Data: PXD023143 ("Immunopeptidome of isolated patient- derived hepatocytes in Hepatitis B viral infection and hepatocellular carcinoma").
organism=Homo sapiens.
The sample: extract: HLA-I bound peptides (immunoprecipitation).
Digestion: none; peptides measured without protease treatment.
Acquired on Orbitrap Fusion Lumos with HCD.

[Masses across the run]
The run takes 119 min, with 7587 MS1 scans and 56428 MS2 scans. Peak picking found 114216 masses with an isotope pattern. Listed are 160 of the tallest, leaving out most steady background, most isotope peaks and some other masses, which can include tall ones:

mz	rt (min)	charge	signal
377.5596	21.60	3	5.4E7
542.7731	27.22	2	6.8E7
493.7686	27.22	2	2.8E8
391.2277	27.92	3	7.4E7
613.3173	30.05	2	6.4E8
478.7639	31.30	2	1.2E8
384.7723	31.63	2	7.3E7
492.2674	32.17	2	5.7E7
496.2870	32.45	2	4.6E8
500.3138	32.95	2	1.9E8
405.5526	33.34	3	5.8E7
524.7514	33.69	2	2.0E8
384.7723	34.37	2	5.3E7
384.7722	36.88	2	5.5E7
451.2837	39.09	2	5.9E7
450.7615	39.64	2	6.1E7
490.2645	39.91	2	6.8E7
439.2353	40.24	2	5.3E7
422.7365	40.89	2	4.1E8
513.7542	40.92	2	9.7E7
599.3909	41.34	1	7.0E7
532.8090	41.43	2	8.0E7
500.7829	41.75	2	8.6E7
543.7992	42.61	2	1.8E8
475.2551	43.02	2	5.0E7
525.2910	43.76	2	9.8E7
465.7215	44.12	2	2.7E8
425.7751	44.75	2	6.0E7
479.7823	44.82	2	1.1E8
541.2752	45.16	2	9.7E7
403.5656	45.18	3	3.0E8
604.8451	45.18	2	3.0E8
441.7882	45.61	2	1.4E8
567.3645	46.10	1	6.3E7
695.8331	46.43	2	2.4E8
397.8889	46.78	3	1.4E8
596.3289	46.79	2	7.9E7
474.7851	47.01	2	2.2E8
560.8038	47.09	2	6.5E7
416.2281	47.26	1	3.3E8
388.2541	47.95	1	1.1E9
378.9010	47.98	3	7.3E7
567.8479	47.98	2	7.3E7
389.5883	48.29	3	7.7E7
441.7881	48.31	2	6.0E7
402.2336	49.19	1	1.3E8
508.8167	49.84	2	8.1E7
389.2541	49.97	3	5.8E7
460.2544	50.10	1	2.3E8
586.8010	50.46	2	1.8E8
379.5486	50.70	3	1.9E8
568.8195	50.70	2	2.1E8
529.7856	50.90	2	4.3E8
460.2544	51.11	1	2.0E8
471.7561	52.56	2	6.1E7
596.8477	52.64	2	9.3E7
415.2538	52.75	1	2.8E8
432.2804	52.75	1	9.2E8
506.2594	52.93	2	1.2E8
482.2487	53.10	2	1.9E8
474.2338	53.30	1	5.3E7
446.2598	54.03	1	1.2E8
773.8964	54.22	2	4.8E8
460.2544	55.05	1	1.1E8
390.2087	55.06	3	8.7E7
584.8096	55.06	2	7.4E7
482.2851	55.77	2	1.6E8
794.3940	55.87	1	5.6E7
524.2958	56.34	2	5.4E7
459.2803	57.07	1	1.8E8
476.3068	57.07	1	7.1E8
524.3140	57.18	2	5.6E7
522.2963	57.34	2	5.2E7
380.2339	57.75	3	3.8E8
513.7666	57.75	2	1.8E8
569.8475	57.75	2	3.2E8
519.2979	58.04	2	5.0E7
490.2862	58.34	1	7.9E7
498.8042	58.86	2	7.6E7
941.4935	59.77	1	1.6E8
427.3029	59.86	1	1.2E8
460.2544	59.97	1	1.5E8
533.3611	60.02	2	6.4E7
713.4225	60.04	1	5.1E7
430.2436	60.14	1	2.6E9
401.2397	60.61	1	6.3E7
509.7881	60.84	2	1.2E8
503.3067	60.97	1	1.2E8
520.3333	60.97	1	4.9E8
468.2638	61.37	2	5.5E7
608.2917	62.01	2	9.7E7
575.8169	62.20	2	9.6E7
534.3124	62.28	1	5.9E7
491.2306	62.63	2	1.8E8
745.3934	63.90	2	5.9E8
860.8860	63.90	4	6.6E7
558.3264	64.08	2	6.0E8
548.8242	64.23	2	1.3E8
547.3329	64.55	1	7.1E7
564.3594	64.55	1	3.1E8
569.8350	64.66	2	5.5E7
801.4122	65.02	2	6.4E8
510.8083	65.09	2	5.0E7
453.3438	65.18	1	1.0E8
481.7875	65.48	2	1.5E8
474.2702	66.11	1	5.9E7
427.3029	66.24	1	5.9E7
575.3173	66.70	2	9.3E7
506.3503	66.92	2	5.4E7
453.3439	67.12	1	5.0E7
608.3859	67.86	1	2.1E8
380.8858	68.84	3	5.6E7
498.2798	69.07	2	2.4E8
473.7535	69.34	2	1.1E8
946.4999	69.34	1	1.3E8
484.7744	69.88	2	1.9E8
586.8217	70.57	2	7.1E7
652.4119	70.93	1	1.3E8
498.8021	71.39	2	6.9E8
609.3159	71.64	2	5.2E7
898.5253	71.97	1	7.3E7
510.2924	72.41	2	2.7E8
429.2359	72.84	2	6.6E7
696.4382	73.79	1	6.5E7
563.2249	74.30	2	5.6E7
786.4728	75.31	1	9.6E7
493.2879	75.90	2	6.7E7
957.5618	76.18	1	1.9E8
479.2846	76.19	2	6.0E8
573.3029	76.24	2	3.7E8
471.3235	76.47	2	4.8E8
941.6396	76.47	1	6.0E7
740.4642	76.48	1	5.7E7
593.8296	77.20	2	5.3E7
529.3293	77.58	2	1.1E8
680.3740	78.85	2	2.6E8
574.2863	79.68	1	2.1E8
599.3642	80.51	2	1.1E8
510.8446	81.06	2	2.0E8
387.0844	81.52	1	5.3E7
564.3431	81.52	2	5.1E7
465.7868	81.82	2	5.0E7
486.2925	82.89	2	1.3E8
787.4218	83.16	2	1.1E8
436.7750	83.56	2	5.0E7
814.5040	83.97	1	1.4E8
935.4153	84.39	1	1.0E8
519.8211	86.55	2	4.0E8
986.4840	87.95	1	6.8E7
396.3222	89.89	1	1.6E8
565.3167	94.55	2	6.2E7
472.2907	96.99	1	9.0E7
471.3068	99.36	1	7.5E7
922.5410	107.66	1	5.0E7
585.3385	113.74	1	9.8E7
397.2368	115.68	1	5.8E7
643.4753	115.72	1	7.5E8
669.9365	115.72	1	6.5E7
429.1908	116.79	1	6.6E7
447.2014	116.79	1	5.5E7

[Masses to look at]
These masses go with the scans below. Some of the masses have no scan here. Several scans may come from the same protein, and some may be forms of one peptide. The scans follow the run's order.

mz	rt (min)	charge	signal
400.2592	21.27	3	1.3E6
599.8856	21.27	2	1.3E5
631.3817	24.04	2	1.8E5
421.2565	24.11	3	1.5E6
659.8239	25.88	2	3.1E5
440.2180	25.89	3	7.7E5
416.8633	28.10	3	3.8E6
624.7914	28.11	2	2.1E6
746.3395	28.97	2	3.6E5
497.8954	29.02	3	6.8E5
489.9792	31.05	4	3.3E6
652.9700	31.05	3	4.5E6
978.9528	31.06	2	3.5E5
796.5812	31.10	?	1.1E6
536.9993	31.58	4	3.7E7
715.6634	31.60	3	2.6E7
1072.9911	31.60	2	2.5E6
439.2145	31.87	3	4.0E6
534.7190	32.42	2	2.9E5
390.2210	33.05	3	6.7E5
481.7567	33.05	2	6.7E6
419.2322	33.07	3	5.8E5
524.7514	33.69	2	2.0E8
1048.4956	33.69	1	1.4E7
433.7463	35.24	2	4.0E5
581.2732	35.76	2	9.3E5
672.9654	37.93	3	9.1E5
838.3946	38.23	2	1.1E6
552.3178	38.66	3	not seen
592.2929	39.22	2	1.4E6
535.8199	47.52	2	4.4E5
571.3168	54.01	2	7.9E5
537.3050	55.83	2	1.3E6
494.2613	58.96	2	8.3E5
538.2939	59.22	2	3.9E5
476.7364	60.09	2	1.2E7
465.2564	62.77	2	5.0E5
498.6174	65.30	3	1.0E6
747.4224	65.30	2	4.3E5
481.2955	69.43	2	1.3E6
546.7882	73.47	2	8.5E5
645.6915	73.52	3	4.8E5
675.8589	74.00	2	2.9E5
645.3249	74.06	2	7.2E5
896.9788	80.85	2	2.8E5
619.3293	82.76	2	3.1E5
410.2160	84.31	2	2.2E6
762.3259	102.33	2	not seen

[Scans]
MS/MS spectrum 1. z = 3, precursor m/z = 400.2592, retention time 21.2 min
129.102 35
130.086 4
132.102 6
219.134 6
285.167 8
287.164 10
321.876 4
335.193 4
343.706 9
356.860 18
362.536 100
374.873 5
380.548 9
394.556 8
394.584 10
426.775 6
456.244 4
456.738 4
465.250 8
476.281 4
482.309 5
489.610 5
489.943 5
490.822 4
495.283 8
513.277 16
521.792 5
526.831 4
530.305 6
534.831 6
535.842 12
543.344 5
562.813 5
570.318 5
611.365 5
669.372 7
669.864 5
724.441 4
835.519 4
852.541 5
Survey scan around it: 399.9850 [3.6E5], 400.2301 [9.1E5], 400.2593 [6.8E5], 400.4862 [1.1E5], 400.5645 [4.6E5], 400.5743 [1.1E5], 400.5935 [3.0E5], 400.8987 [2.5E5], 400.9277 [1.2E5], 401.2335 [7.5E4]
Ion assignments: 132.10 = y1, 219.13 = y2, 394.58 = prec-NH3+++, 426.78 = b7++, 482.31 = b8-NH3++, 490.82 = b8++, 526.83 = y9-H2O++, 535.84 = y9++, 611.37 = b5, 835.52 = b7-NH3, 852.54 = b7
Ranked matches:
#1 KQRPTKLKSL (99%)
Source protein: 2'-5'-oligoadenylate synthase 1 (OAS1, P00973)

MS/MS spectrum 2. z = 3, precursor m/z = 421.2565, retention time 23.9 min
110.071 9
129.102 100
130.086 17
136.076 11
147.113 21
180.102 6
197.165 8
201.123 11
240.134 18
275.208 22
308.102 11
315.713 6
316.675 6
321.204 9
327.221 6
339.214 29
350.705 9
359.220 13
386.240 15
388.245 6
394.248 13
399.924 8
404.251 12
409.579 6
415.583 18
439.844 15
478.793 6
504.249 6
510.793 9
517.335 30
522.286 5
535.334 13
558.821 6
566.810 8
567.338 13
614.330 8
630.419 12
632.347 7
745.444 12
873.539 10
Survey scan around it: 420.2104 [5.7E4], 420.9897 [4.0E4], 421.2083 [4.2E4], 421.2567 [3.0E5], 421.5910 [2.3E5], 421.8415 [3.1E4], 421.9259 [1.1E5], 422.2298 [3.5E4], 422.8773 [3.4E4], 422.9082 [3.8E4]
Ion assignments: 129.10 = y1-H2O, 130.09 = y1-NH3, 147.11 = y1, 275.21 = y2, 315.71 = y5++, 316.68 = b5++, 386.24 = y3-H2O, 399.92 = prec-CH4SO+++, 404.25 = y3, 415.58 = prec-NH3+++, 478.79 = y8-CH4SO++, 504.25 = int(IM(+15.99)KD), 510.79 = y8++, 517.34 = y4, 535.33 = y9-CH4SO++, 558.82 = y9-NH3++, 567.34 = y9++, 614.33 = b5-H2O, 630.42 = y5, 632.35 = b5, 745.44 = y6, 873.54 = y7
Ranked matches:
#1 KIM(+15.99)KDILEKK (99%)
Source protein: Heat shock protein HSP 90-alpha (HSP90AA1, P07900)

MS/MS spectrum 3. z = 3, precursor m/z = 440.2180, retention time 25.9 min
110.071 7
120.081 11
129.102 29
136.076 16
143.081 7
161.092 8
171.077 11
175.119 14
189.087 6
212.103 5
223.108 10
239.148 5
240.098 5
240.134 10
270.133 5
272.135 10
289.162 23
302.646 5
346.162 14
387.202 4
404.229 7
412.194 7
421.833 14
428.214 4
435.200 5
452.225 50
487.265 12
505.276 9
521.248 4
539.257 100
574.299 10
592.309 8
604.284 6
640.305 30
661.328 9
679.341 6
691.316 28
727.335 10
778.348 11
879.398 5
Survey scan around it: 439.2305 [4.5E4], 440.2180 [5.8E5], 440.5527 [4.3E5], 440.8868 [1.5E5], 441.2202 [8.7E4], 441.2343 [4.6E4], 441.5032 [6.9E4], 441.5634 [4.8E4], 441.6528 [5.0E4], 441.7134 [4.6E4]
Ion assignments: 120.08 = b2-H2O++, 136.08 = imm Y, 161.09 = int(TS-CO), 171.08 = int(TS-H2O), 175.12 = y1, 189.09 = int(TS), 239.15 = b2-H2O, 240.13 = b2-NH3, 270.13 = y4++, 272.14 = y2-NH3, 289.16 = y2, 387.20 = b3-NH3, 404.23 = b3, 435.20 = y3-NH3, 452.23 = y3, 487.27 = b4-H2O, 505.28 = b4, 521.25 = y4-H2O, 539.26 = y4, 574.30 = b5-H2O, 592.31 = b5, 640.31 = y5, 661.33 = b6-H2O, 679.34 = b6, 727.34 = y6
Ranked matches:
#1 KQFTSSTSYNR (99%)
Source protein: Fibrinogen alpha chain (FGA, P02671)

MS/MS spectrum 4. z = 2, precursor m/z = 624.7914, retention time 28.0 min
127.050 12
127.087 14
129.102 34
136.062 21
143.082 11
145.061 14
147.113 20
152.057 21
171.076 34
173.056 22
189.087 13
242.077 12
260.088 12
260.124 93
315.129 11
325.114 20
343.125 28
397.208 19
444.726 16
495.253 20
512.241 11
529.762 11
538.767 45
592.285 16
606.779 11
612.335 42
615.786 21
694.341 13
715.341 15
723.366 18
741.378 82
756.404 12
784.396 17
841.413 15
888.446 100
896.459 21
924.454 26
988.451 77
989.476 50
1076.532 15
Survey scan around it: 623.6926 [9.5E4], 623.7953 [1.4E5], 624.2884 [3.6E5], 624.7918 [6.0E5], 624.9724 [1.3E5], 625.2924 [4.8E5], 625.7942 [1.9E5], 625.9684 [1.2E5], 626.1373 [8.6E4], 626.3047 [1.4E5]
Ion assignments: 129.10 = y1-H2O, 145.06 = a2, 147.11 = y1, 171.08 = int(ST-H2O), 173.06 = b2, 189.09 = int(ST), 242.08 = b3-H2O, 260.09 = b3, 343.13 = b4-H2O, 397.21 = y3, 444.73 = y7++, 495.25 = y8++, 529.76 = y9-H2O++, 538.77 = y9++, 612.34 = y5, 615.79 = prec-H2O++, 723.37 = y6-H2O, 741.38 = y6, 888.45 = y7, 1076.53 = y9
Ranked matches:
#1 GDSTFESKSYK (99%)
Source protein: Fibrinogen alpha chain (FGA, P02671)

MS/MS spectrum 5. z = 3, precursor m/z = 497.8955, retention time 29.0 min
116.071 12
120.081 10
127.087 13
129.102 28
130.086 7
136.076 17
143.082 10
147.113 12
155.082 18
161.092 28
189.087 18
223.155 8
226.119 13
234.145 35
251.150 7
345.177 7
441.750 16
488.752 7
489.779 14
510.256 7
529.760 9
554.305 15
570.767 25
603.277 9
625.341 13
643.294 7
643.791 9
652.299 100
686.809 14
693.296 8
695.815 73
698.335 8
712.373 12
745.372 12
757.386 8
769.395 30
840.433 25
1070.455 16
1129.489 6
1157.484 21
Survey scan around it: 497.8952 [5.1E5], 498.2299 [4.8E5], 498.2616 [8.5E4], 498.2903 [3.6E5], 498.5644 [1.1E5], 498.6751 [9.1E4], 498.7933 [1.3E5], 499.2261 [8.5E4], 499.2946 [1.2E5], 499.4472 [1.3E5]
Ion assignments: 120.08 = imm F, 129.10 = y1-H2O, 130.09 = y1-NH3, 136.08 = imm Y, 147.11 = y1, 161.09 = a2, 189.09 = b2, 234.15 = y2, 345.18 = y3-H2O, 510.26 = y4, 570.77 = y10++, 643.29 = y11-H2O++, 643.79 = y11-NH3++, 652.30 = y11++, 686.81 = y12-H2O++, 695.82 = y12++, 698.34 = y6, 1129.49 = b10
Ranked matches:
#1 TSYNRGDSTFESK (99%)
Source protein: Fibrinogen alpha chain (FGA, P02671)

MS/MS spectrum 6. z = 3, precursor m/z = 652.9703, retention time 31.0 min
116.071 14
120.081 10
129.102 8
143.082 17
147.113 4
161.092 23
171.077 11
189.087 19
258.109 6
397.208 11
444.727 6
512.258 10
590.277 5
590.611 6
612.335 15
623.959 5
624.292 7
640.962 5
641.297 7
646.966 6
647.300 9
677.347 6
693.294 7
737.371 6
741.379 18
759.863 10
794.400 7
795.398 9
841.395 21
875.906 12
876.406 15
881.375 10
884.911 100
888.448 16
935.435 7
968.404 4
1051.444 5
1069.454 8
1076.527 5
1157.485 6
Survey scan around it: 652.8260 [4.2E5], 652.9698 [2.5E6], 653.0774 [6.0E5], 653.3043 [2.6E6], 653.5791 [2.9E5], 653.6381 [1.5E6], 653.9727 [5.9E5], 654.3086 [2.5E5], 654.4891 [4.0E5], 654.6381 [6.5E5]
Relative to scan 4, the neutral mass is about 708.32 Da heavier. Recurring here: that scan's y1, y3, y5, y6, y7, y7++ and y9. Moved by the same mass: that scan's b2 to 881.38 (b8 here), b3 to 968.40 (b9 here).
Ion assignments: 120.08 = imm F, 129.10 = y1-H2O, 147.11 = y1, 161.09 = a2, 171.08 = b2-H2O, 189.09 = b2, 258.11 = b3-H2O, 397.21 = y3, 444.73 = y7++, 590.28 = y15+++, 590.61 = y15+++ M+1, 612.34 = y5, 623.96 = y16+++, 624.29 = y16+++ M+1, 646.97 = prec-H2O+++, 647.30 = prec-NH3+++, 741.38 = y6, 759.86 = y13++, 841.40 = y14++, 875.91 = y15-H2O++, 876.41 = y15-NH3++, 881.38 = b8, 884.91 = y15++, 888.45 = y7, 935.44 = y16++, 968.40 = b9, 1051.44 = b10-H2O, 1069.45 = b10, 1076.53 = y9
Ranked matches:
#1 STSYNRGDSTFESKSYK (99%)
Source protein: Fibrinogen alpha chain (FGA, P02671)

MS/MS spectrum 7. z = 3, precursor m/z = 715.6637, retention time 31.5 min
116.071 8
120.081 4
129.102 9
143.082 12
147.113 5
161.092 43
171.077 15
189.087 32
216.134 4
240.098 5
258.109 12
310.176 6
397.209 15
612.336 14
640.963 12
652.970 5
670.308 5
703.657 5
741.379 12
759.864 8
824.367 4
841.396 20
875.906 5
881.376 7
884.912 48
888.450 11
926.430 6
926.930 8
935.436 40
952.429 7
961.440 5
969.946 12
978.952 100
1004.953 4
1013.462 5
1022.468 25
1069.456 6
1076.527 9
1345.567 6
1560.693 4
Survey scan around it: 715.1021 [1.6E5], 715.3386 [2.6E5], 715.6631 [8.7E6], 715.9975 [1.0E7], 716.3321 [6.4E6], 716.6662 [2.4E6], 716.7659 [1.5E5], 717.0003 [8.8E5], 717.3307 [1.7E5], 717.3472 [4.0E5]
Compared with scan 6, the neutral mass is about 188.08 Da heavier. Shared peaks include that scan's y5, y6, y7, y9, y13++, y14++, y15++ and y16++. Shifted by that mass, divided by the ion's charge: scan 6's b8 to 1069.46 (b10 here), y15+++ to 652.97 (y17+++ here).
Ion assignments: 120.08 = imm F, 129.10 = y1-H2O, 147.11 = y1, 161.09 = a2, 171.08 = b2-H2O, 189.09 = b2, 216.13 = int(SK), 258.11 = b3-H2O, 310.18 = y2, 397.21 = y3, 612.34 = y5, 652.97 = y17+++, 741.38 = y6, 759.86 = y13++, 841.40 = y14++, 875.91 = y15-H2O++, 884.91 = y15++, 888.45 = y7, 926.43 = y16-H2O++, 926.93 = y16-NH3++, 935.44 = y16++, 969.95 = y17-H2O++, 978.95 = y17++, 1013.46 = y18-H2O++, 1022.47 = y18++, 1069.46 = b10, 1076.53 = y9
Ranked matches:
#1 TSSTSYNRGDSTFESKSYK (99%)
Source protein: Fibrinogen alpha chain (FGA, P02671)

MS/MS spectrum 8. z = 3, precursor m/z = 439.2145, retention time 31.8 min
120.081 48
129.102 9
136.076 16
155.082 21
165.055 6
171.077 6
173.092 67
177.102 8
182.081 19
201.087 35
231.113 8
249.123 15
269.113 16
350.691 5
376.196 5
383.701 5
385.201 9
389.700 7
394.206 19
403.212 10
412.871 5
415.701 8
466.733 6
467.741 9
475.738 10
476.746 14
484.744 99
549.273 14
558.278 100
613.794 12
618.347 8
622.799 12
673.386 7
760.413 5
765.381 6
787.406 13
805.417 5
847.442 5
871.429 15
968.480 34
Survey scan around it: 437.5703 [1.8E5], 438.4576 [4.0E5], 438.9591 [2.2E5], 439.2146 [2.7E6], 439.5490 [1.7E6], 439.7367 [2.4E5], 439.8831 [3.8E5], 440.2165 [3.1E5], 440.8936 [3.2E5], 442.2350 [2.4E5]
Ion assignments: 120.08 = imm F, 136.08 = imm Y, 173.09 = a2, 182.08 = y1, 201.09 = b2, 269.11 = y2, 475.74 = y9-H2O++, 484.74 = y9++, 549.27 = y10-H2O++, 558.28 = y10++, 613.79 = y11-H2O++, 622.80 = y11++, 871.43 = y8, 968.48 = y9
Ranked matches:
#1 AEFPSRGKSSSY (99%)
Source protein: Fibrinogen alpha chain (FGA, P02671)

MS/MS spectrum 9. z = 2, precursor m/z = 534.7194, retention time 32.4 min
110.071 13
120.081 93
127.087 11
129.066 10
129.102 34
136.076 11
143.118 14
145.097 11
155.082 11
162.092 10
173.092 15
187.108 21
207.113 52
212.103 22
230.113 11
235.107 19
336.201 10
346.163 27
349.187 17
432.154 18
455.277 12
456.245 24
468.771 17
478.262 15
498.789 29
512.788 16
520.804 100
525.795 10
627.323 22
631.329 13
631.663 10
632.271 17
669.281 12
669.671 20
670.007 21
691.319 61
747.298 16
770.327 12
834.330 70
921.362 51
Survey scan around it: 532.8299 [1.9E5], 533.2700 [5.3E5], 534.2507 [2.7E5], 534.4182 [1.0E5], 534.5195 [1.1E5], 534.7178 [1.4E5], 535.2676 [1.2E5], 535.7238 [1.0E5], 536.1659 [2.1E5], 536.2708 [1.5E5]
Ion assignments: 110.07 = imm H, 120.08 = imm F, 207.11 = a2, 235.11 = b2, 432.15 = y3, 632.27 = y5, 747.30 = y6, 770.33 = y7-CH4SO, 834.33 = y7, 921.36 = y8
Ranked matches:
#1 FSSDVTHEM(+15.99) (99%)
Source protein: Inositol-pentakisphosphate 2-kinase (IPPK, Q9H8X2)

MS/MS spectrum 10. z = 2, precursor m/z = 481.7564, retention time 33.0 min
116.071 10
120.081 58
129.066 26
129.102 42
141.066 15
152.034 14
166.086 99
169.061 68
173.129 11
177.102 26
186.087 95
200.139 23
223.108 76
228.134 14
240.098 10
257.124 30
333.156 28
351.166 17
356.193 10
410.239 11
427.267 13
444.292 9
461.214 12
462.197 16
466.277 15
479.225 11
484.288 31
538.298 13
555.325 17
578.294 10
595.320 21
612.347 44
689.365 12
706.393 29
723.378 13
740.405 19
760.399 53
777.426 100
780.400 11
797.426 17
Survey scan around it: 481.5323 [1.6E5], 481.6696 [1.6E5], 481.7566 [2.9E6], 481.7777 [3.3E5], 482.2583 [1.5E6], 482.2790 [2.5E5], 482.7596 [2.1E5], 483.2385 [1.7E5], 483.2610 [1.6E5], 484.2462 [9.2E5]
Ion assignments: 120.08 = imm F, 166.09 = y1, 169.06 = b2-NH3, 186.09 = b2, 200.14 = int(AK), 223.11 = y2, 228.13 = int(VQ), 240.10 = b3-NH3, 257.12 = b3, 333.16 = y3-H2O, 351.17 = y3, 356.19 = int(VQQ), 427.27 = int(QAKV), 461.21 = y4-H2O, 462.20 = y4-NH3, 466.28 = b5-H2O, 479.23 = y4, 484.29 = b5, 578.29 = y5, 595.32 = b6-NH3, 612.35 = b6, 689.37 = y6-NH3, 706.39 = y6, 723.38 = b7-NH3, 740.41 = b7, 760.40 = y7-NH3, 777.43 = y7, 780.40 = b8-NH3, 797.43 = b8
Ranked matches:
#1 GQAKVQQGF (99%)
Source protein: Clustered mitochondria protein homolog (CLUH, O75153)

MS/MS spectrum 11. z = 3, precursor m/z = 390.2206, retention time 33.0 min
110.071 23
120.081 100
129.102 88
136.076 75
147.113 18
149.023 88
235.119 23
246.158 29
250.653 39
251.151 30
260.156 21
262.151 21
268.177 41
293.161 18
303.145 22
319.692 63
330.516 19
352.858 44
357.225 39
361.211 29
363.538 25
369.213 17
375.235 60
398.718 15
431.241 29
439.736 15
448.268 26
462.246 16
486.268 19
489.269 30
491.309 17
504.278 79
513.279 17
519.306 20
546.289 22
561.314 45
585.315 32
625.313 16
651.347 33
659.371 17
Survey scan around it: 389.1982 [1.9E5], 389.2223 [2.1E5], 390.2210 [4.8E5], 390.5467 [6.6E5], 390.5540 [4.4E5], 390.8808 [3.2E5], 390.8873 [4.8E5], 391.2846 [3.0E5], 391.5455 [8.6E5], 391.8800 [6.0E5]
Ion assignments: 110.07 = imm H, 120.08 = imm F, 129.10 = y1-H2O, 147.11 = y1, 398.72 = y7++, 546.29 = y5, 659.37 = y6
Ranked matches:
#1 KFPHLAEAQK (90%)
Source protein: Large ribosomal subunit protein uL29m (MRPL47, Q9HD33)

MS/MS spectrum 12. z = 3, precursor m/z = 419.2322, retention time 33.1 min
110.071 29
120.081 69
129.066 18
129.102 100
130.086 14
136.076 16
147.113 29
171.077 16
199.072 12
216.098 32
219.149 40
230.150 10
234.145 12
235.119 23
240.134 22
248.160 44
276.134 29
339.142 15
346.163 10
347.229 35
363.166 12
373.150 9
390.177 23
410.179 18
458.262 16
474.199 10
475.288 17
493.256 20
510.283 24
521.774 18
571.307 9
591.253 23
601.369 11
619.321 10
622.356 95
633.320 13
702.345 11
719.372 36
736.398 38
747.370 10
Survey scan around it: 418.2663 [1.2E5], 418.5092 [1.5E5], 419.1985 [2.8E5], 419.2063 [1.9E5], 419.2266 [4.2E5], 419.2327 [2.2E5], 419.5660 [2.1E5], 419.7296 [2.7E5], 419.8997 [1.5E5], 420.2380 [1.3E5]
Ion assignments: 110.07 = imm H, 120.08 = imm F, 234.15 = y2, 493.26 = b4-NH3, 510.28 = b4, 633.32 = y6
Ranked matches:
#1 KFPHLAEAQKS (90%)
Source protein: Large ribosomal subunit protein uL29m (MRPL47, Q9HD33)

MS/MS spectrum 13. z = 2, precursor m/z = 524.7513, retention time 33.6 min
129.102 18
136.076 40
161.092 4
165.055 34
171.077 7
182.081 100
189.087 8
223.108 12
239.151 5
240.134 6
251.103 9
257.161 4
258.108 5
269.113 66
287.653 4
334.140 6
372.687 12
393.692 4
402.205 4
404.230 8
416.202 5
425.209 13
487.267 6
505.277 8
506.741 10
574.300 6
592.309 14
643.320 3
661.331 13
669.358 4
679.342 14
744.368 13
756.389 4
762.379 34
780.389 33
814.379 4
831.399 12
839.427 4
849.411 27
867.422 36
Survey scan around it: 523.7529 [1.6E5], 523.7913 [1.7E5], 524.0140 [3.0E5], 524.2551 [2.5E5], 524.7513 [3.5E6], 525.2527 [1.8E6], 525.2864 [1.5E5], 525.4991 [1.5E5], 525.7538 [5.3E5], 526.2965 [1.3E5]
Relative to scan 3, this peptide measures about 270.14 Da lighter. Shared peaks include that scan's b3, b4, b5 and b6. Moved by the same mass: that scan's y3 to 182.08 (y1 here), y4 to 269.11 (y2 here).
Ion assignments: 136.08 = imm Y, 161.09 = int(TS-CO), 171.08 = int(TS-H2O), 182.08 = y1, 189.09 = int(TS), 239.15 = b2-H2O, 240.13 = b2-NH3, 251.10 = y2-H2O, 257.16 = b2, 269.11 = y2, 287.65 = b5-H2O++, 404.23 = b3, 425.21 = b8-H2O++, 487.27 = b4-H2O, 505.28 = b4, 574.30 = b5-H2O, 592.31 = b5, 661.33 = b6-H2O, 679.34 = b6, 762.38 = b7-H2O, 780.39 = b7, 839.43 = a8, 849.41 = b8-H2O, 867.42 = b8
Ranked matches:
#1 KQFTSSTSY (99%)
Source protein: Fibrinogen alpha chain (FGA, P02671)

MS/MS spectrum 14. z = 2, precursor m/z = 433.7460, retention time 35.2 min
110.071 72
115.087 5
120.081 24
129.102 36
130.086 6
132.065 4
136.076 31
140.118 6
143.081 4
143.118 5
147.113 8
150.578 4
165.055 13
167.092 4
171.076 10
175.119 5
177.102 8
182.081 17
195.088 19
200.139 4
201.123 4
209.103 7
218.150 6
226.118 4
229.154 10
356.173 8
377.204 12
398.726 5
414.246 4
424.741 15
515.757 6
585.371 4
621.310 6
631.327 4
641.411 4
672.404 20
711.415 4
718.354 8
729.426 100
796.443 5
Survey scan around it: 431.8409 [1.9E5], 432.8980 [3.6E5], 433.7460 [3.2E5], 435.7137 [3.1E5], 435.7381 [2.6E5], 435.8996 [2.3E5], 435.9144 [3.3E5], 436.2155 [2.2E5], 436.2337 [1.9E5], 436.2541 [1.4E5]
Ion assignments: 110.07 = imm H, 167.09 = a2, 195.09 = b2, 201.12 = int(SI), 229.15 = y2, 414.25 = int(GSIR), 424.74 = prec-H2O++, 585.37 = y5, 621.31 = b6-NH3, 672.40 = y6, 711.42 = y7-H2O, 729.43 = y7
Ranked matches:
#1 HGSIRSPL (90%)
#2 HGSLPVRT (5%)
Source protein: Large ribosomal subunit protein uL4m (MRPL4, Q9BYD3)

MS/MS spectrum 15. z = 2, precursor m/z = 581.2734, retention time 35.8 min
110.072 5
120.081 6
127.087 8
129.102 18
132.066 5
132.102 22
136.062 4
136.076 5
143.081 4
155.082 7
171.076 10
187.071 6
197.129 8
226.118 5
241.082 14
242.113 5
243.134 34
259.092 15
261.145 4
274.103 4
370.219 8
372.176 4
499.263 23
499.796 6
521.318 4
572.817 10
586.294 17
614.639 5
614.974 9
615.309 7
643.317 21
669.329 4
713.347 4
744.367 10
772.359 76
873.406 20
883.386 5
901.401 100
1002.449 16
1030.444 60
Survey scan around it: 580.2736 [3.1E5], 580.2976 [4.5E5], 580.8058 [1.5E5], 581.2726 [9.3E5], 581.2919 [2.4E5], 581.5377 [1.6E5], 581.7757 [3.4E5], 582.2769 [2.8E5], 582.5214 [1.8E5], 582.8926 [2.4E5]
Ion assignments: 132.10 = y1, 187.07 = int(GE), 241.08 = int(EE-H2O), 243.13 = y2-H2O, 259.09 = int(EE), 261.15 = y2, 274.10 = int(ESG), 370.22 = b3, 372.18 = y3-H2O, 499.26 = b4, 586.29 = b5, 643.32 = b6, 744.37 = a7, 772.36 = b7, 873.41 = a8, 883.39 = b8-H2O, 901.40 = b8, 1002.45 = a9, 1030.44 = b9
Ranked matches:
#1 RNVESGEEEL (99%)
Source protein: Serine/threonine-protein phosphatase PGAM5, mitochondrial (PGAM5, Q96HS1)

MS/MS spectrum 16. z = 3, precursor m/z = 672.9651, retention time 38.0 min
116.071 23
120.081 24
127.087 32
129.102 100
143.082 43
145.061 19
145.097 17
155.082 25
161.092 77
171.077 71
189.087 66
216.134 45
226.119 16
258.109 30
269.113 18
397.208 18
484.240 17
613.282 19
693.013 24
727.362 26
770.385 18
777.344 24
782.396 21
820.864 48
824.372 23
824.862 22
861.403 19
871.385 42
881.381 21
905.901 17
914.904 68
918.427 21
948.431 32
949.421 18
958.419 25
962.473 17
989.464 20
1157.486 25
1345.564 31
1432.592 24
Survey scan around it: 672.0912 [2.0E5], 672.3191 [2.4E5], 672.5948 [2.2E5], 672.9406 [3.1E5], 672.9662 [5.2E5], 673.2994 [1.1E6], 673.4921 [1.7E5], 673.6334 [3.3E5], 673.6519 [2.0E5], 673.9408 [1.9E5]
Compared with scan 7, this peptide measures about 128.10 Da lighter. Recurring here: scan 7's b2. Moved by the same mass, divided by the ion's charge: that scan's y3 to 269.11 (y2 here), y5 to 484.24 (y4 here), y6 to 613.28 (y5 here), y9 to 948.43 (y8 here), y14++ to 777.34 (y13++ here).
Ion assignments: 120.08 = imm F, 161.09 = a2, 171.08 = b2-H2O, 189.09 = b2, 216.13 = int(SK), 258.11 = b3-H2O, 269.11 = y2, 397.21 = y3, 484.24 = y4, 613.28 = y5, 777.34 = y13++, 820.86 = y14++, 861.40 = y7, 871.39 = y15++, 905.90 = y16-H2O++, 914.90 = y16++, 948.43 = y8, 949.42 = y17-H2O++, 958.42 = y17++
Ranked matches:
#1 TSSTSYNRGDSTFESKSY (99%)
Source protein: Fibrinogen alpha chain (FGA, P02671)

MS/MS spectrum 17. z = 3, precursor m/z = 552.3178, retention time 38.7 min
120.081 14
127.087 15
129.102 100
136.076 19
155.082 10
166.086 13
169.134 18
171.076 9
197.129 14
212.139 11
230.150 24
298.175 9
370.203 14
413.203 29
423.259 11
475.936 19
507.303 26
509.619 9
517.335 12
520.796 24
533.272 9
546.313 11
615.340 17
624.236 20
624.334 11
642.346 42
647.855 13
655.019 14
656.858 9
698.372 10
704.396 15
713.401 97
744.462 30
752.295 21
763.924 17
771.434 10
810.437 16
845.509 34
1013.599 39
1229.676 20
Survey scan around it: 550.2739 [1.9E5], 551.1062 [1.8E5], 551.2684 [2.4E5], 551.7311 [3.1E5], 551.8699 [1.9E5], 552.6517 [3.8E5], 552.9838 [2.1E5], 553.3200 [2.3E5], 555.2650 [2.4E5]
Ion assignments: 169.13 = int(PV-CO), 197.13 = int(PV), 212.14 = b2-H2O, 230.15 = b2, 298.18 = int(TPV), 370.20 = b7++, 413.20 = int(PVTD), 423.26 = y8++, 475.94 = y14+++, 507.30 = y10++, 509.62 = y15+++, 517.34 = y4, 546.31 = prec-H2O+++, 615.34 = y12++, 624.33 = b6-H2O, 642.35 = b6, 698.37 = b14++, 704.40 = y14-H2O++, 713.40 = y14++, 744.46 = y7, 763.92 = y15++, 810.44 = b8, 845.51 = y8, 1013.60 = y10, 1229.68 = y12
Ranked matches:
#1 KTPVTDPATGAVKEKI (99%)
Source protein: Very long-chain specific acyl-CoA dehydrogenase, mitochondrial (ACADVL, P49748)

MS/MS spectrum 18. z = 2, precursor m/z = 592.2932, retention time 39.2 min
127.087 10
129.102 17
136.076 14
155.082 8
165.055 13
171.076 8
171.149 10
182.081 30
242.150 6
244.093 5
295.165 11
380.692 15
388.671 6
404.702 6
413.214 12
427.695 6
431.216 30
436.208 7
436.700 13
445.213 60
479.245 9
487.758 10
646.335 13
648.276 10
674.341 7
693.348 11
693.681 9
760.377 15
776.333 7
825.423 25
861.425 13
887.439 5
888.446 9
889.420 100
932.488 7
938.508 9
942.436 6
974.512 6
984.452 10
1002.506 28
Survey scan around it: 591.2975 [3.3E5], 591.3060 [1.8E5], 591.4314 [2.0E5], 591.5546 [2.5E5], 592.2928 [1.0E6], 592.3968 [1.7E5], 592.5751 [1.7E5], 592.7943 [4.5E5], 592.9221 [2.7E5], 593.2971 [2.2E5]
Ion assignments: 136.08 = imm Y, 182.08 = y1, 242.15 = b2, 244.09 = int(NE), 295.17 = y2, 380.69 = b6++, 436.21 = b7-H2O++, 436.70 = b7-NH3++, 445.21 = b7++, 646.34 = b5, 760.38 = b6, 825.42 = b7-CH4SO, 861.43 = a7, 889.42 = b7, 938.51 = b8-CH4SO, 942.44 = y7, 974.51 = a8, 1002.51 = b8
Ranked matches:
#1 LQRTM(+15.99)NEIY (99%)
Source protein: Clustered mitochondria protein homolog (CLUH, O75153)

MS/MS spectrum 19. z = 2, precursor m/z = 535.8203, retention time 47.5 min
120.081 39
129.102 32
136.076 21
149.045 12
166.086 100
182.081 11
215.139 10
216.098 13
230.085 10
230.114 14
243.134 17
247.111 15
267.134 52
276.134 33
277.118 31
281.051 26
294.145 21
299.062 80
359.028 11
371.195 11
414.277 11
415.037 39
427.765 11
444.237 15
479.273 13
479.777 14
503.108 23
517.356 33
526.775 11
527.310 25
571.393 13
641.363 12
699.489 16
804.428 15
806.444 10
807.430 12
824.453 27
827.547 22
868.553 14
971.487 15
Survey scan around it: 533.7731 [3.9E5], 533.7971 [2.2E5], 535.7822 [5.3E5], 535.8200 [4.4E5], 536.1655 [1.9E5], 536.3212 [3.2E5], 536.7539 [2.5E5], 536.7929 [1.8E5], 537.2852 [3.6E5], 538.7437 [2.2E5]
Ion assignments: 216.10 = a2, 414.28 = y7++, 527.31 = prec-NH3++, 571.39 = y5, 699.49 = y6, 827.55 = y7
Ranked matches:
#1 NEQKRILGL (90%)
Source protein: Beta-catenin-like protein 1 (CTNNBL1, Q8WYA6)

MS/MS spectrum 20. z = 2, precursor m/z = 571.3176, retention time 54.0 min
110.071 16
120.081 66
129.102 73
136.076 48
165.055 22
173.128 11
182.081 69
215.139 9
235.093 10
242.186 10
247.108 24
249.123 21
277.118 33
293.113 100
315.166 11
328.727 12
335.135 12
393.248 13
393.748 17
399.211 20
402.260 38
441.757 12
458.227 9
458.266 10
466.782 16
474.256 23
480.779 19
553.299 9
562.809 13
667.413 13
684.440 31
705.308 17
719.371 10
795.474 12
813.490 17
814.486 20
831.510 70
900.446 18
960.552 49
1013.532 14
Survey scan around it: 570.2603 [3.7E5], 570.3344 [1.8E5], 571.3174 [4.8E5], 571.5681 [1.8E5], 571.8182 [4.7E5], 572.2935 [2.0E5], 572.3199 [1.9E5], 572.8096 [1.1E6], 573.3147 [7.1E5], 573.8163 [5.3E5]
Ion assignments: 120.08 = imm F, 136.08 = imm Y, 182.08 = y1, 242.19 = b2, 249.12 = int(FE-CO), 277.12 = int(FE), 293.11 = y2-H2O, 315.17 = int(NSL), 480.78 = b8++, 667.41 = b6-NH3, 684.44 = b6, 814.49 = b7-NH3, 831.51 = b7, 900.45 = y7, 960.55 = b8, 1013.53 = y8
Ranked matches:
#1 KLKNSLFEY (99%)
Source protein: Fibrinogen alpha chain (FGA, P02671)

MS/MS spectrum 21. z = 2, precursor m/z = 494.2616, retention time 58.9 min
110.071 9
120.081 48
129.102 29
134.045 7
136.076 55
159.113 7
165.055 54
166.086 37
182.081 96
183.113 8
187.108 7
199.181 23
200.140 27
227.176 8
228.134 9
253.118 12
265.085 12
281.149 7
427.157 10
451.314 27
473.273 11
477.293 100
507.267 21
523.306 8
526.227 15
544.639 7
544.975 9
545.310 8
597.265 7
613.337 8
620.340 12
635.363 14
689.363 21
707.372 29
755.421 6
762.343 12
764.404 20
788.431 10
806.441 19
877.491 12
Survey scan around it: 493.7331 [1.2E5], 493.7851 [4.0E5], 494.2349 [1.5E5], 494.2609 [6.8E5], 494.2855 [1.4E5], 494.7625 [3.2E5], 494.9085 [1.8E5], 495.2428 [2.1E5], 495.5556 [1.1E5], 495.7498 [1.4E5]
Ion assignments: 120.08 = imm F, 136.08 = imm Y, 182.08 = y1, 228.13 = b5-H2O++, 281.15 = y2, 473.27 = b5, 620.34 = b6, 689.36 = b7-H2O, 707.37 = b7, 788.43 = b8-H2O, 806.44 = b8
Ranked matches:
#1 GSSKIFSVY (90%)
Source protein: Fibrinogen alpha chain (FGA, P02671)

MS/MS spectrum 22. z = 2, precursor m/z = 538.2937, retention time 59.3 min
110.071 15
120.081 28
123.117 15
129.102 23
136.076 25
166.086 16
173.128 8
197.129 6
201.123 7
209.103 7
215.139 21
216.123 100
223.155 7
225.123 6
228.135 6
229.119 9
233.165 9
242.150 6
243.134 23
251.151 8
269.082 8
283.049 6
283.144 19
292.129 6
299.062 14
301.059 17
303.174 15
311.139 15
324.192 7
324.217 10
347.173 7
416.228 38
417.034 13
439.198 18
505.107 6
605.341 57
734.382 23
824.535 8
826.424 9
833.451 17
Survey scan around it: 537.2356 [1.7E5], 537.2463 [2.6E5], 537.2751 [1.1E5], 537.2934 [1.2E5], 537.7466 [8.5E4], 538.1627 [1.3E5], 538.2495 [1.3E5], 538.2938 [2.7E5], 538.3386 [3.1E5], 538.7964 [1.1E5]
Ion assignments: 120.08 = imm F, 166.09 = y1, 215.14 = a2, 225.12 = b2-H2O, 243.13 = b2, 303.17 = y5++, 324.19 = b3-H2O, 605.34 = y5, 734.38 = y6, 833.45 = y7
Ranked matches:
#1 ELVEPVSRF (99%)
Source protein: Very long-chain specific acyl-CoA dehydrogenase, mitochondrial (ACADVL, P49748)

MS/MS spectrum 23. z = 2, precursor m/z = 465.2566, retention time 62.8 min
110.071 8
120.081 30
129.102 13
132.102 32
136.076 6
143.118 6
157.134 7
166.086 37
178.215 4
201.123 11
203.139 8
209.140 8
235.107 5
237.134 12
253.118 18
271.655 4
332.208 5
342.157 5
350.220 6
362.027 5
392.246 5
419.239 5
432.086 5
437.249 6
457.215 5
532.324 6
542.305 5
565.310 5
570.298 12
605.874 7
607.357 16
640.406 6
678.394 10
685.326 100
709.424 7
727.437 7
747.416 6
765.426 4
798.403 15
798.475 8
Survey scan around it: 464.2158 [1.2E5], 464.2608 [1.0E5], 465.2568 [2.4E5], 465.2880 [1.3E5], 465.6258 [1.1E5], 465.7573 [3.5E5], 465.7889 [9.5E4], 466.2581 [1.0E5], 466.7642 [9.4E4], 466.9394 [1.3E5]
Ion assignments: 132.10 = y1, 457.22 = b4, 542.31 = a5, 570.30 = b5, 685.33 = b6, 798.40 = b7
Ranked matches:
#1 DRQGIDIL (70%)
#2 another sequence or form (30%)

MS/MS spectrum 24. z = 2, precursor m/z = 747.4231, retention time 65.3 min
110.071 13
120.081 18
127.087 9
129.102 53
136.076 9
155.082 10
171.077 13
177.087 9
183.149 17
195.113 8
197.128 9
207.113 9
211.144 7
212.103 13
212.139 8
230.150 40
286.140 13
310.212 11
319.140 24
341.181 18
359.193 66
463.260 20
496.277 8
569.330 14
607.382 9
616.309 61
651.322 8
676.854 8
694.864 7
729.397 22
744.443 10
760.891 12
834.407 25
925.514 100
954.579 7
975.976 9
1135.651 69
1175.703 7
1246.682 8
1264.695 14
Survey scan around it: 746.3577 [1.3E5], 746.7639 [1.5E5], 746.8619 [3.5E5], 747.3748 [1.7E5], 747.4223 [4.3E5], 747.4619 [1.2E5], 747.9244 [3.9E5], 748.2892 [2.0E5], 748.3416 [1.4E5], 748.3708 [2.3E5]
Ion assignments: 110.07 = imm H, 136.08 = imm Y, 183.15 = int(PI-CO), 197.13 = int(PV), 211.14 = int(PI), 212.14 = b2-H2O, 230.15 = b2, 310.21 = int(IPV), 319.14 = y2, 341.18 = b3-H2O, 359.19 = b3, 463.26 = y8++, 569.33 = b5, 607.38 = int(PVLPTV), 616.31 = y5, 729.40 = y6, 925.51 = y8, 1135.65 = y10, 1175.70 = b11, 1246.68 = y11-H2O, 1264.70 = y11
Ranked matches:
#1 TKEPIPVLPTVHY (99%)
Source protein: Succinate dehydrogenase [ubiquinone] flavoprotein subunit, mitochondrial (SDHA, P31040)

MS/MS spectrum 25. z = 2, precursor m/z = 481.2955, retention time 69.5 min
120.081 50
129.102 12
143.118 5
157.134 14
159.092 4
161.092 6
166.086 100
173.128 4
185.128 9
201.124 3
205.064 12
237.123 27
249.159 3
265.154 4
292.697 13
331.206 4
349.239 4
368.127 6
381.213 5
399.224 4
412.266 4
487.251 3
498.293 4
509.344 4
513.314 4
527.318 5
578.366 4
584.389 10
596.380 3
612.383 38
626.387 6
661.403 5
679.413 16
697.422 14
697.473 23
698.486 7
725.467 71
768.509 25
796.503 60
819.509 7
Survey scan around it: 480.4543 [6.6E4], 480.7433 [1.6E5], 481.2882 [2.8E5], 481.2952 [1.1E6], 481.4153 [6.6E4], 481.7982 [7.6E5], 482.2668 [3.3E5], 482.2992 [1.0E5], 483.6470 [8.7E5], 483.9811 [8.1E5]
Ion assignments: 120.08 = imm F, 157.13 = int(AI-CO), 166.09 = y1, 173.13 = int(TV-CO), 185.13 = int(AI), 201.12 = int(TV), 237.12 = y2, 412.27 = b4, 513.31 = b5, 584.39 = a6, 612.38 = b6, 697.47 = a7, 725.47 = b7, 768.51 = a8, 796.50 = b8, 819.51 = y7
Ranked matches:
#1 AAIRTVIAF (99%)
Source protein: ATP-dependent translocase ABCB1 (ABCB1, P08183)

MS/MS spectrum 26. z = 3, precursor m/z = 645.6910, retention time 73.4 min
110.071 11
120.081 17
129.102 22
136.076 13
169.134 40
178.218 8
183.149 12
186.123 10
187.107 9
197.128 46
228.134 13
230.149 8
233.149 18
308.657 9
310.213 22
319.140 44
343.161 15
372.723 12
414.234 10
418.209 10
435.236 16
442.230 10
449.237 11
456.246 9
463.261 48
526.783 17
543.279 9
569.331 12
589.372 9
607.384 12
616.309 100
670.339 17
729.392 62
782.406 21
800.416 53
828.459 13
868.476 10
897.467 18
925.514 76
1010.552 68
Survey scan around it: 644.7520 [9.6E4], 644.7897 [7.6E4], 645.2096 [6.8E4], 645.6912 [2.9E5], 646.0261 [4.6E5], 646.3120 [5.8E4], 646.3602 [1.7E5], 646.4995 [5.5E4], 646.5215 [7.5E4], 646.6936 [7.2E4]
Against scan 24, the neutral mass is about 441.22 Da heavier. Shared peaks include scan 24's y2, y5, y6, y8 and y8++. Moved by the same mass: scan 24's b3 to 800.42 (b8 here), b5 to 1010.55 (b10 here).
Ion assignments: 110.07 = imm H, 136.08 = imm Y, 169.13 = int(PV-CO), 197.13 = int(PV), 228.13 = b3, 230.15 = int(TK), 308.66 = y5++, 310.21 = int(IPV), 319.14 = y2, 343.16 = b4, 414.23 = a5, 418.21 = y3, 435.24 = int(PTVH), 442.23 = b5, 449.24 = b9++, 456.25 = int(TKEP), 463.26 = y8++, 543.28 = b6, 607.38 = int(PVLPTV), 616.31 = y5, 729.39 = y6, 782.41 = b8-H2O, 800.42 = b8, 828.46 = y7, 897.47 = b9, 925.51 = y8, 1010.55 = b10
Ranked matches:
#1 AGVDVTKEPIPVLPTVHY (99%)
Source protein: Succinate dehydrogenase [ubiquinone] flavoprotein subunit, mitochondrial (SDHA, P31040)

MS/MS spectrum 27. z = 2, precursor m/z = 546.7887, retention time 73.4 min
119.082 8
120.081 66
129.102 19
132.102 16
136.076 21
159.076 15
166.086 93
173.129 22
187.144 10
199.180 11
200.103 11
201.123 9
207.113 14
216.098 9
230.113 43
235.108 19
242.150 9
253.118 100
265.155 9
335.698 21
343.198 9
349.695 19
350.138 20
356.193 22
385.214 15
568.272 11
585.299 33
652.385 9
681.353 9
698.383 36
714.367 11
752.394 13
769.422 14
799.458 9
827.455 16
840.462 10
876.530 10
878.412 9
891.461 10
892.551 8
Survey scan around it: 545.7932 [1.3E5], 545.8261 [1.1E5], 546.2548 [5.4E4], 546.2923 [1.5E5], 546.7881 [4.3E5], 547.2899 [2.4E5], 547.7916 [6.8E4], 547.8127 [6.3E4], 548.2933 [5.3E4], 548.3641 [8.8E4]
Ion assignments: 120.08 = imm F, 159.08 = int(AS), 166.09 = y1, 230.11 = b2, 235.11 = y2-H2O, 242.15 = int(QI), 253.12 = y2, 343.20 = b3, 356.19 = int(IQN), 568.27 = b5-NH3, 585.30 = b5, 681.35 = b6-NH3, 698.38 = b6, 752.39 = b7-NH3, 769.42 = b7, 840.46 = b8
Ranked matches:
#1 TQIQNIAASF (99%)
Source protein: Protein transport protein Sec23A (SEC23A, Q15436)

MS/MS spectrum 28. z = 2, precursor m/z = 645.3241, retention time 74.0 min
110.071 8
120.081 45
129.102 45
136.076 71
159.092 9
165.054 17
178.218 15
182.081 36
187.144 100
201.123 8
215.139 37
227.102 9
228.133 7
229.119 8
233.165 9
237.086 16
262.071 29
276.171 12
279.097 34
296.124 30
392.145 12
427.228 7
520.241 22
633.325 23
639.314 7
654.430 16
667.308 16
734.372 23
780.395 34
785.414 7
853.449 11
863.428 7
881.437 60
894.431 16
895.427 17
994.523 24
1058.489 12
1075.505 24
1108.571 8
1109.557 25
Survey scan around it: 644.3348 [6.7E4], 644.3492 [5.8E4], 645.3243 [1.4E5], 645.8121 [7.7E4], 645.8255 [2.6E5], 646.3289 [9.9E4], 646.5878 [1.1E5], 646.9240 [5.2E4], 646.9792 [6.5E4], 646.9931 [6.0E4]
Ion assignments: 120.08 = imm F, 136.08 = imm Y, 182.08 = y1, 187.14 = a2, 215.14 = b2, 228.13 = int(IN), 276.17 = int(FK), 279.10 = y2-NH3, 296.12 = y2, 392.15 = int(EDF), 520.24 = int(FKED), 734.37 = b6, 853.45 = a7, 863.43 = b7-H2O, 881.44 = b7, 994.52 = b8, 1058.49 = y8-NH3, 1075.51 = y8, 1108.57 = b9
Ranked matches:
#1 TLFKEDFINY (99%)
Source protein: U3 small nucleolar RNA-associated protein 6 homolog (UTP6, Q9NYH9)

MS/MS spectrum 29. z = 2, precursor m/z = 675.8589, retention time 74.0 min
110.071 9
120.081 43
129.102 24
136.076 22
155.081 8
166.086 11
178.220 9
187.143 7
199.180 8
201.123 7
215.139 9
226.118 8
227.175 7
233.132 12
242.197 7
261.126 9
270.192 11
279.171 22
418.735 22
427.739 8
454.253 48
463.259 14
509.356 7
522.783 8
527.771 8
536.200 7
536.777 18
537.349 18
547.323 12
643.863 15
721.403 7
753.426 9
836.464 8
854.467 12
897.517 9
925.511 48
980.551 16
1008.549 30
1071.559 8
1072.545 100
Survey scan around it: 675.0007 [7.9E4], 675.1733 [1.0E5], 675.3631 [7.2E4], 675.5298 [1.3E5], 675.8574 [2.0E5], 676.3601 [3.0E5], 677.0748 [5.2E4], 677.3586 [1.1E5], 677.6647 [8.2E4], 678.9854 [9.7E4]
Ion assignments: 120.08 = imm F, 155.08 = int(PG), 166.09 = y1, 201.12 = int(IS), 233.13 = int(M(+15.99)I-CO), 242.20 = a2, 261.13 = int(M(+15.99)I), 270.19 = b2, 279.17 = y2, 418.74 = b8-H2O++, 427.74 = b8++, 454.25 = b9-H2O++, 463.26 = b9++, 509.36 = a5, 527.77 = b10-H2O++, 536.78 = b10++, 537.35 = b5, 643.86 = prec-CH4SO++, 753.43 = b7, 836.46 = b8-H2O, 854.47 = b8, 897.52 = a9, 925.51 = b9, 1008.55 = b10-CH4SO, 1072.55 = b10
Ranked matches:
#1 RLPGISETAM(+15.99)IF (99%)
Source protein: Succinate dehydrogenase [ubiquinone] flavoprotein subunit, mitochondrial (SDHA, P31040)

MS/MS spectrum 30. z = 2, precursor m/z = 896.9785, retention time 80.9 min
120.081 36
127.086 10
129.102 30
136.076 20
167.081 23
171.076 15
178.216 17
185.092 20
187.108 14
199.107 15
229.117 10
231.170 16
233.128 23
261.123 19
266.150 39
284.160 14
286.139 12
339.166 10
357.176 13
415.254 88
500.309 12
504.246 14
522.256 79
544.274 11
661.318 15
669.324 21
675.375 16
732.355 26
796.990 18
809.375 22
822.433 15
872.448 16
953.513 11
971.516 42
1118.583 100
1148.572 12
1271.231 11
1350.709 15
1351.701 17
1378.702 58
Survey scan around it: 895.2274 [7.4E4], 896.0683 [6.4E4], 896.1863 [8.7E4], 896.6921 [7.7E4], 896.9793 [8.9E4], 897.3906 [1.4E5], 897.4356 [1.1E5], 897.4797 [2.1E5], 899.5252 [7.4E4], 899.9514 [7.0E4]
Ion assignments: 120.08 = imm F, 136.08 = imm Y, 167.08 = int(PS-H2O), 185.09 = int(PS), 187.11 = int(SV), 231.17 = y2, 233.13 = int(PY-CO), 261.12 = int(PY), 266.15 = int(PSV-H2O), 284.16 = int(PSV), 415.25 = y4, 544.27 = int(PYPSV), 675.38 = y6, 822.43 = y7, 872.45 = b8, 953.51 = b9-H2O, 971.52 = b9, 1118.58 = b10, 1350.71 = a12, 1351.70 = a12 M+1, 1378.70 = b12
Ranked matches:
#1 KGQLTTDQVFPYPSVL (90%)
Source protein: Very long-chain specific acyl-CoA dehydrogenase, mitochondrial (ACADVL, P49748)

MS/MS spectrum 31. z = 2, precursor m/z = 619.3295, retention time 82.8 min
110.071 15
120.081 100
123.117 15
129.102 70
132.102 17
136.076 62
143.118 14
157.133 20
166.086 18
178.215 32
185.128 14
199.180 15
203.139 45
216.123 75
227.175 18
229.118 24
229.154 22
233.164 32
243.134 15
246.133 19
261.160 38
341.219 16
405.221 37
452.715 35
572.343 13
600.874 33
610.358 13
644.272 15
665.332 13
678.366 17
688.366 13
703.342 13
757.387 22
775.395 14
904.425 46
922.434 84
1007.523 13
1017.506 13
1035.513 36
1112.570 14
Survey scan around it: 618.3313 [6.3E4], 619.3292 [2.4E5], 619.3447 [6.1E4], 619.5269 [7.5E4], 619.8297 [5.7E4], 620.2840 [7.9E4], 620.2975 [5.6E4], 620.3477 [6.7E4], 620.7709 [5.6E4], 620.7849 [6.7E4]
Ion assignments: 120.08 = imm F, 185.13 = y2-H2O, 203.14 = y2, 233.16 = a2, 261.16 = b2, 688.37 = b6, 757.39 = b7-H2O, 775.40 = b7, 904.43 = b8-H2O, 922.43 = b8, 1007.52 = a9, 1017.51 = b9-H2O, 1035.51 = b9
Ranked matches:
#1 FLLEQGSM(+15.99)ILA (99%)
Source protein: Mitochondrial potassium channel (CCDC51, Q96ER9)

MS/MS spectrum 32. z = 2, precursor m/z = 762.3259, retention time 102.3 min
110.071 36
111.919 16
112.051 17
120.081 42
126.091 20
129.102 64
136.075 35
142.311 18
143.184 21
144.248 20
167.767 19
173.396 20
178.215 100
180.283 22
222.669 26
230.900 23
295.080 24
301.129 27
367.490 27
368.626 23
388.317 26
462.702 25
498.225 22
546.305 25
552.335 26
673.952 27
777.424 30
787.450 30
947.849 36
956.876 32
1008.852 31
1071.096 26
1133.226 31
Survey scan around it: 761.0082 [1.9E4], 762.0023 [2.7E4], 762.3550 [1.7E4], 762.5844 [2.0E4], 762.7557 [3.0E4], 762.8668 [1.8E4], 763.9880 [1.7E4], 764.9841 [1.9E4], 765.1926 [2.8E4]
Ion assignments: none
Ranked matches: no peptide assigned

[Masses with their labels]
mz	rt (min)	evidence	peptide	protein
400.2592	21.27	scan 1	KQRPTKLKSL	OAS1
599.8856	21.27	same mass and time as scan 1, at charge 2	KQRPTKLKSL	OAS1
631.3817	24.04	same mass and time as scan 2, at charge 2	KIM(+15.99)KDILEKK	HSP90AA1
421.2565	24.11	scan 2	KIM(+15.99)KDILEKK	HSP90AA1
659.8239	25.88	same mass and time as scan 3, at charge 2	KQFTSSTSYNR	FGA
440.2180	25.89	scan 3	KQFTSSTSYNR	FGA
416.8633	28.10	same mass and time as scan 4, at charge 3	GDSTFESKSYK	FGA
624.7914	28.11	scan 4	GDSTFESKSYK	FGA
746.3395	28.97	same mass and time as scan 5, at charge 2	TSYNRGDSTFESK	FGA
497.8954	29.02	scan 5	TSYNRGDSTFESK	FGA
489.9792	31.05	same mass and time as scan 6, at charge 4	STSYNRGDSTFESKSYK	FGA
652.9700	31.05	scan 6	STSYNRGDSTFESKSYK	FGA
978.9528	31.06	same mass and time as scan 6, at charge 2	STSYNRGDSTFESKSYK	FGA
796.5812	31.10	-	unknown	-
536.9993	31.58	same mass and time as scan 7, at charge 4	TSSTSYNRGDSTFESKSYK	FGA
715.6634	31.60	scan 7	TSSTSYNRGDSTFESKSYK	FGA
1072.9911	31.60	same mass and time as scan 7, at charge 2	TSSTSYNRGDSTFESKSYK	FGA
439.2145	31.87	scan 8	AEFPSRGKSSSY	FGA
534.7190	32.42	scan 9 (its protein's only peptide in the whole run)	FSSDVTHEM(+15.99)	IPPK (rests on one peptide)
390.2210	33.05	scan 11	KFPHLAEAQK	MRPL47
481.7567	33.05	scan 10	GQAKVQQGF	CLUH
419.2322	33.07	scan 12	KFPHLAEAQKS	MRPL47
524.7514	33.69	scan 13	KQFTSSTSY	FGA
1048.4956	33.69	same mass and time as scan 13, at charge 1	KQFTSSTSY	FGA
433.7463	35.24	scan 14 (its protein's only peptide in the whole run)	HGSIRSPL	MRPL4 (rests on one peptide)
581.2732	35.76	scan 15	RNVESGEEEL	PGAM5
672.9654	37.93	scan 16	TSSTSYNRGDSTFESKSY	FGA
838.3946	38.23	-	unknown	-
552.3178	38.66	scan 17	KTPVTDPATGAVKEKI	ACADVL
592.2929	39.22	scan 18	LQRTM(+15.99)NEIY	CLUH
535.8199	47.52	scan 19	NEQKRILGL	CTNNBL1
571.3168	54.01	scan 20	KLKNSLFEY	FGA
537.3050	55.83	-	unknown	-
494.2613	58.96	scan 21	GSSKIFSVY	FGA
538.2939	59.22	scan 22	ELVEPVSRF	ACADVL
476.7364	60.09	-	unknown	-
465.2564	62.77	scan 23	DRQGIDIL (uncertain)	-
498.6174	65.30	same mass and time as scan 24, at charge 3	TKEPIPVLPTVHY	SDHA
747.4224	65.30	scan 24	TKEPIPVLPTVHY	SDHA
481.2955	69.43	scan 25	AAIRTVIAF	ABCB1
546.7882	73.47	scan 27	TQIQNIAASF	SEC23A
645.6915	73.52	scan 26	AGVDVTKEPIPVLPTVHY	SDHA
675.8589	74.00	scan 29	RLPGISETAM(+15.99)IF	SDHA
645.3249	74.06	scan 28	TLFKEDFINY	UTP6
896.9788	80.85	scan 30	KGQLTTDQVFPYPSVL	ACADVL
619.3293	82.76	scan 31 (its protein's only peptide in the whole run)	FLLEQGSM(+15.99)ILA	CCDC51 (rests on one peptide)
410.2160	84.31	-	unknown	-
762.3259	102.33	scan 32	unknown	-

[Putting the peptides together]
- Scans 3, 4, 5, 6, 7, 8, 13, 16, 20 and 21: 10 peptides of Fibrinogen alpha chain (FGA, P02671). These scans cover residues 87-95, 568-579, 581-602 and 654-662 of its 866 residues.
- Scans 10 and 18: 2 peptides of Clustered mitochondria protein homolog (CLUH, O75153). These scans cover residues 985-993 and 1204-1212 of its 1309 residues.
- Scans 11 and 12: 2 peptides of Large ribosomal subunit protein uL29m (MRPL47, Q9HD33). These scans cover residues 237-247 of its 250 residues.
- Scans 17, 22 and 30: 3 peptides of Very long-chain specific acyl-CoA dehydrogenase, mitochondrial (ACADVL, P49748). These scans cover residues 79-94, 104-112 and 264-279 of its 655 residues.
- Scans 24, 26 and 29: 3 peptides of Succinate dehydrogenase [ubiquinone] flavoprotein subunit, mitochondrial (SDHA, P31040). These scans cover residues 379-408 of its 664 residues.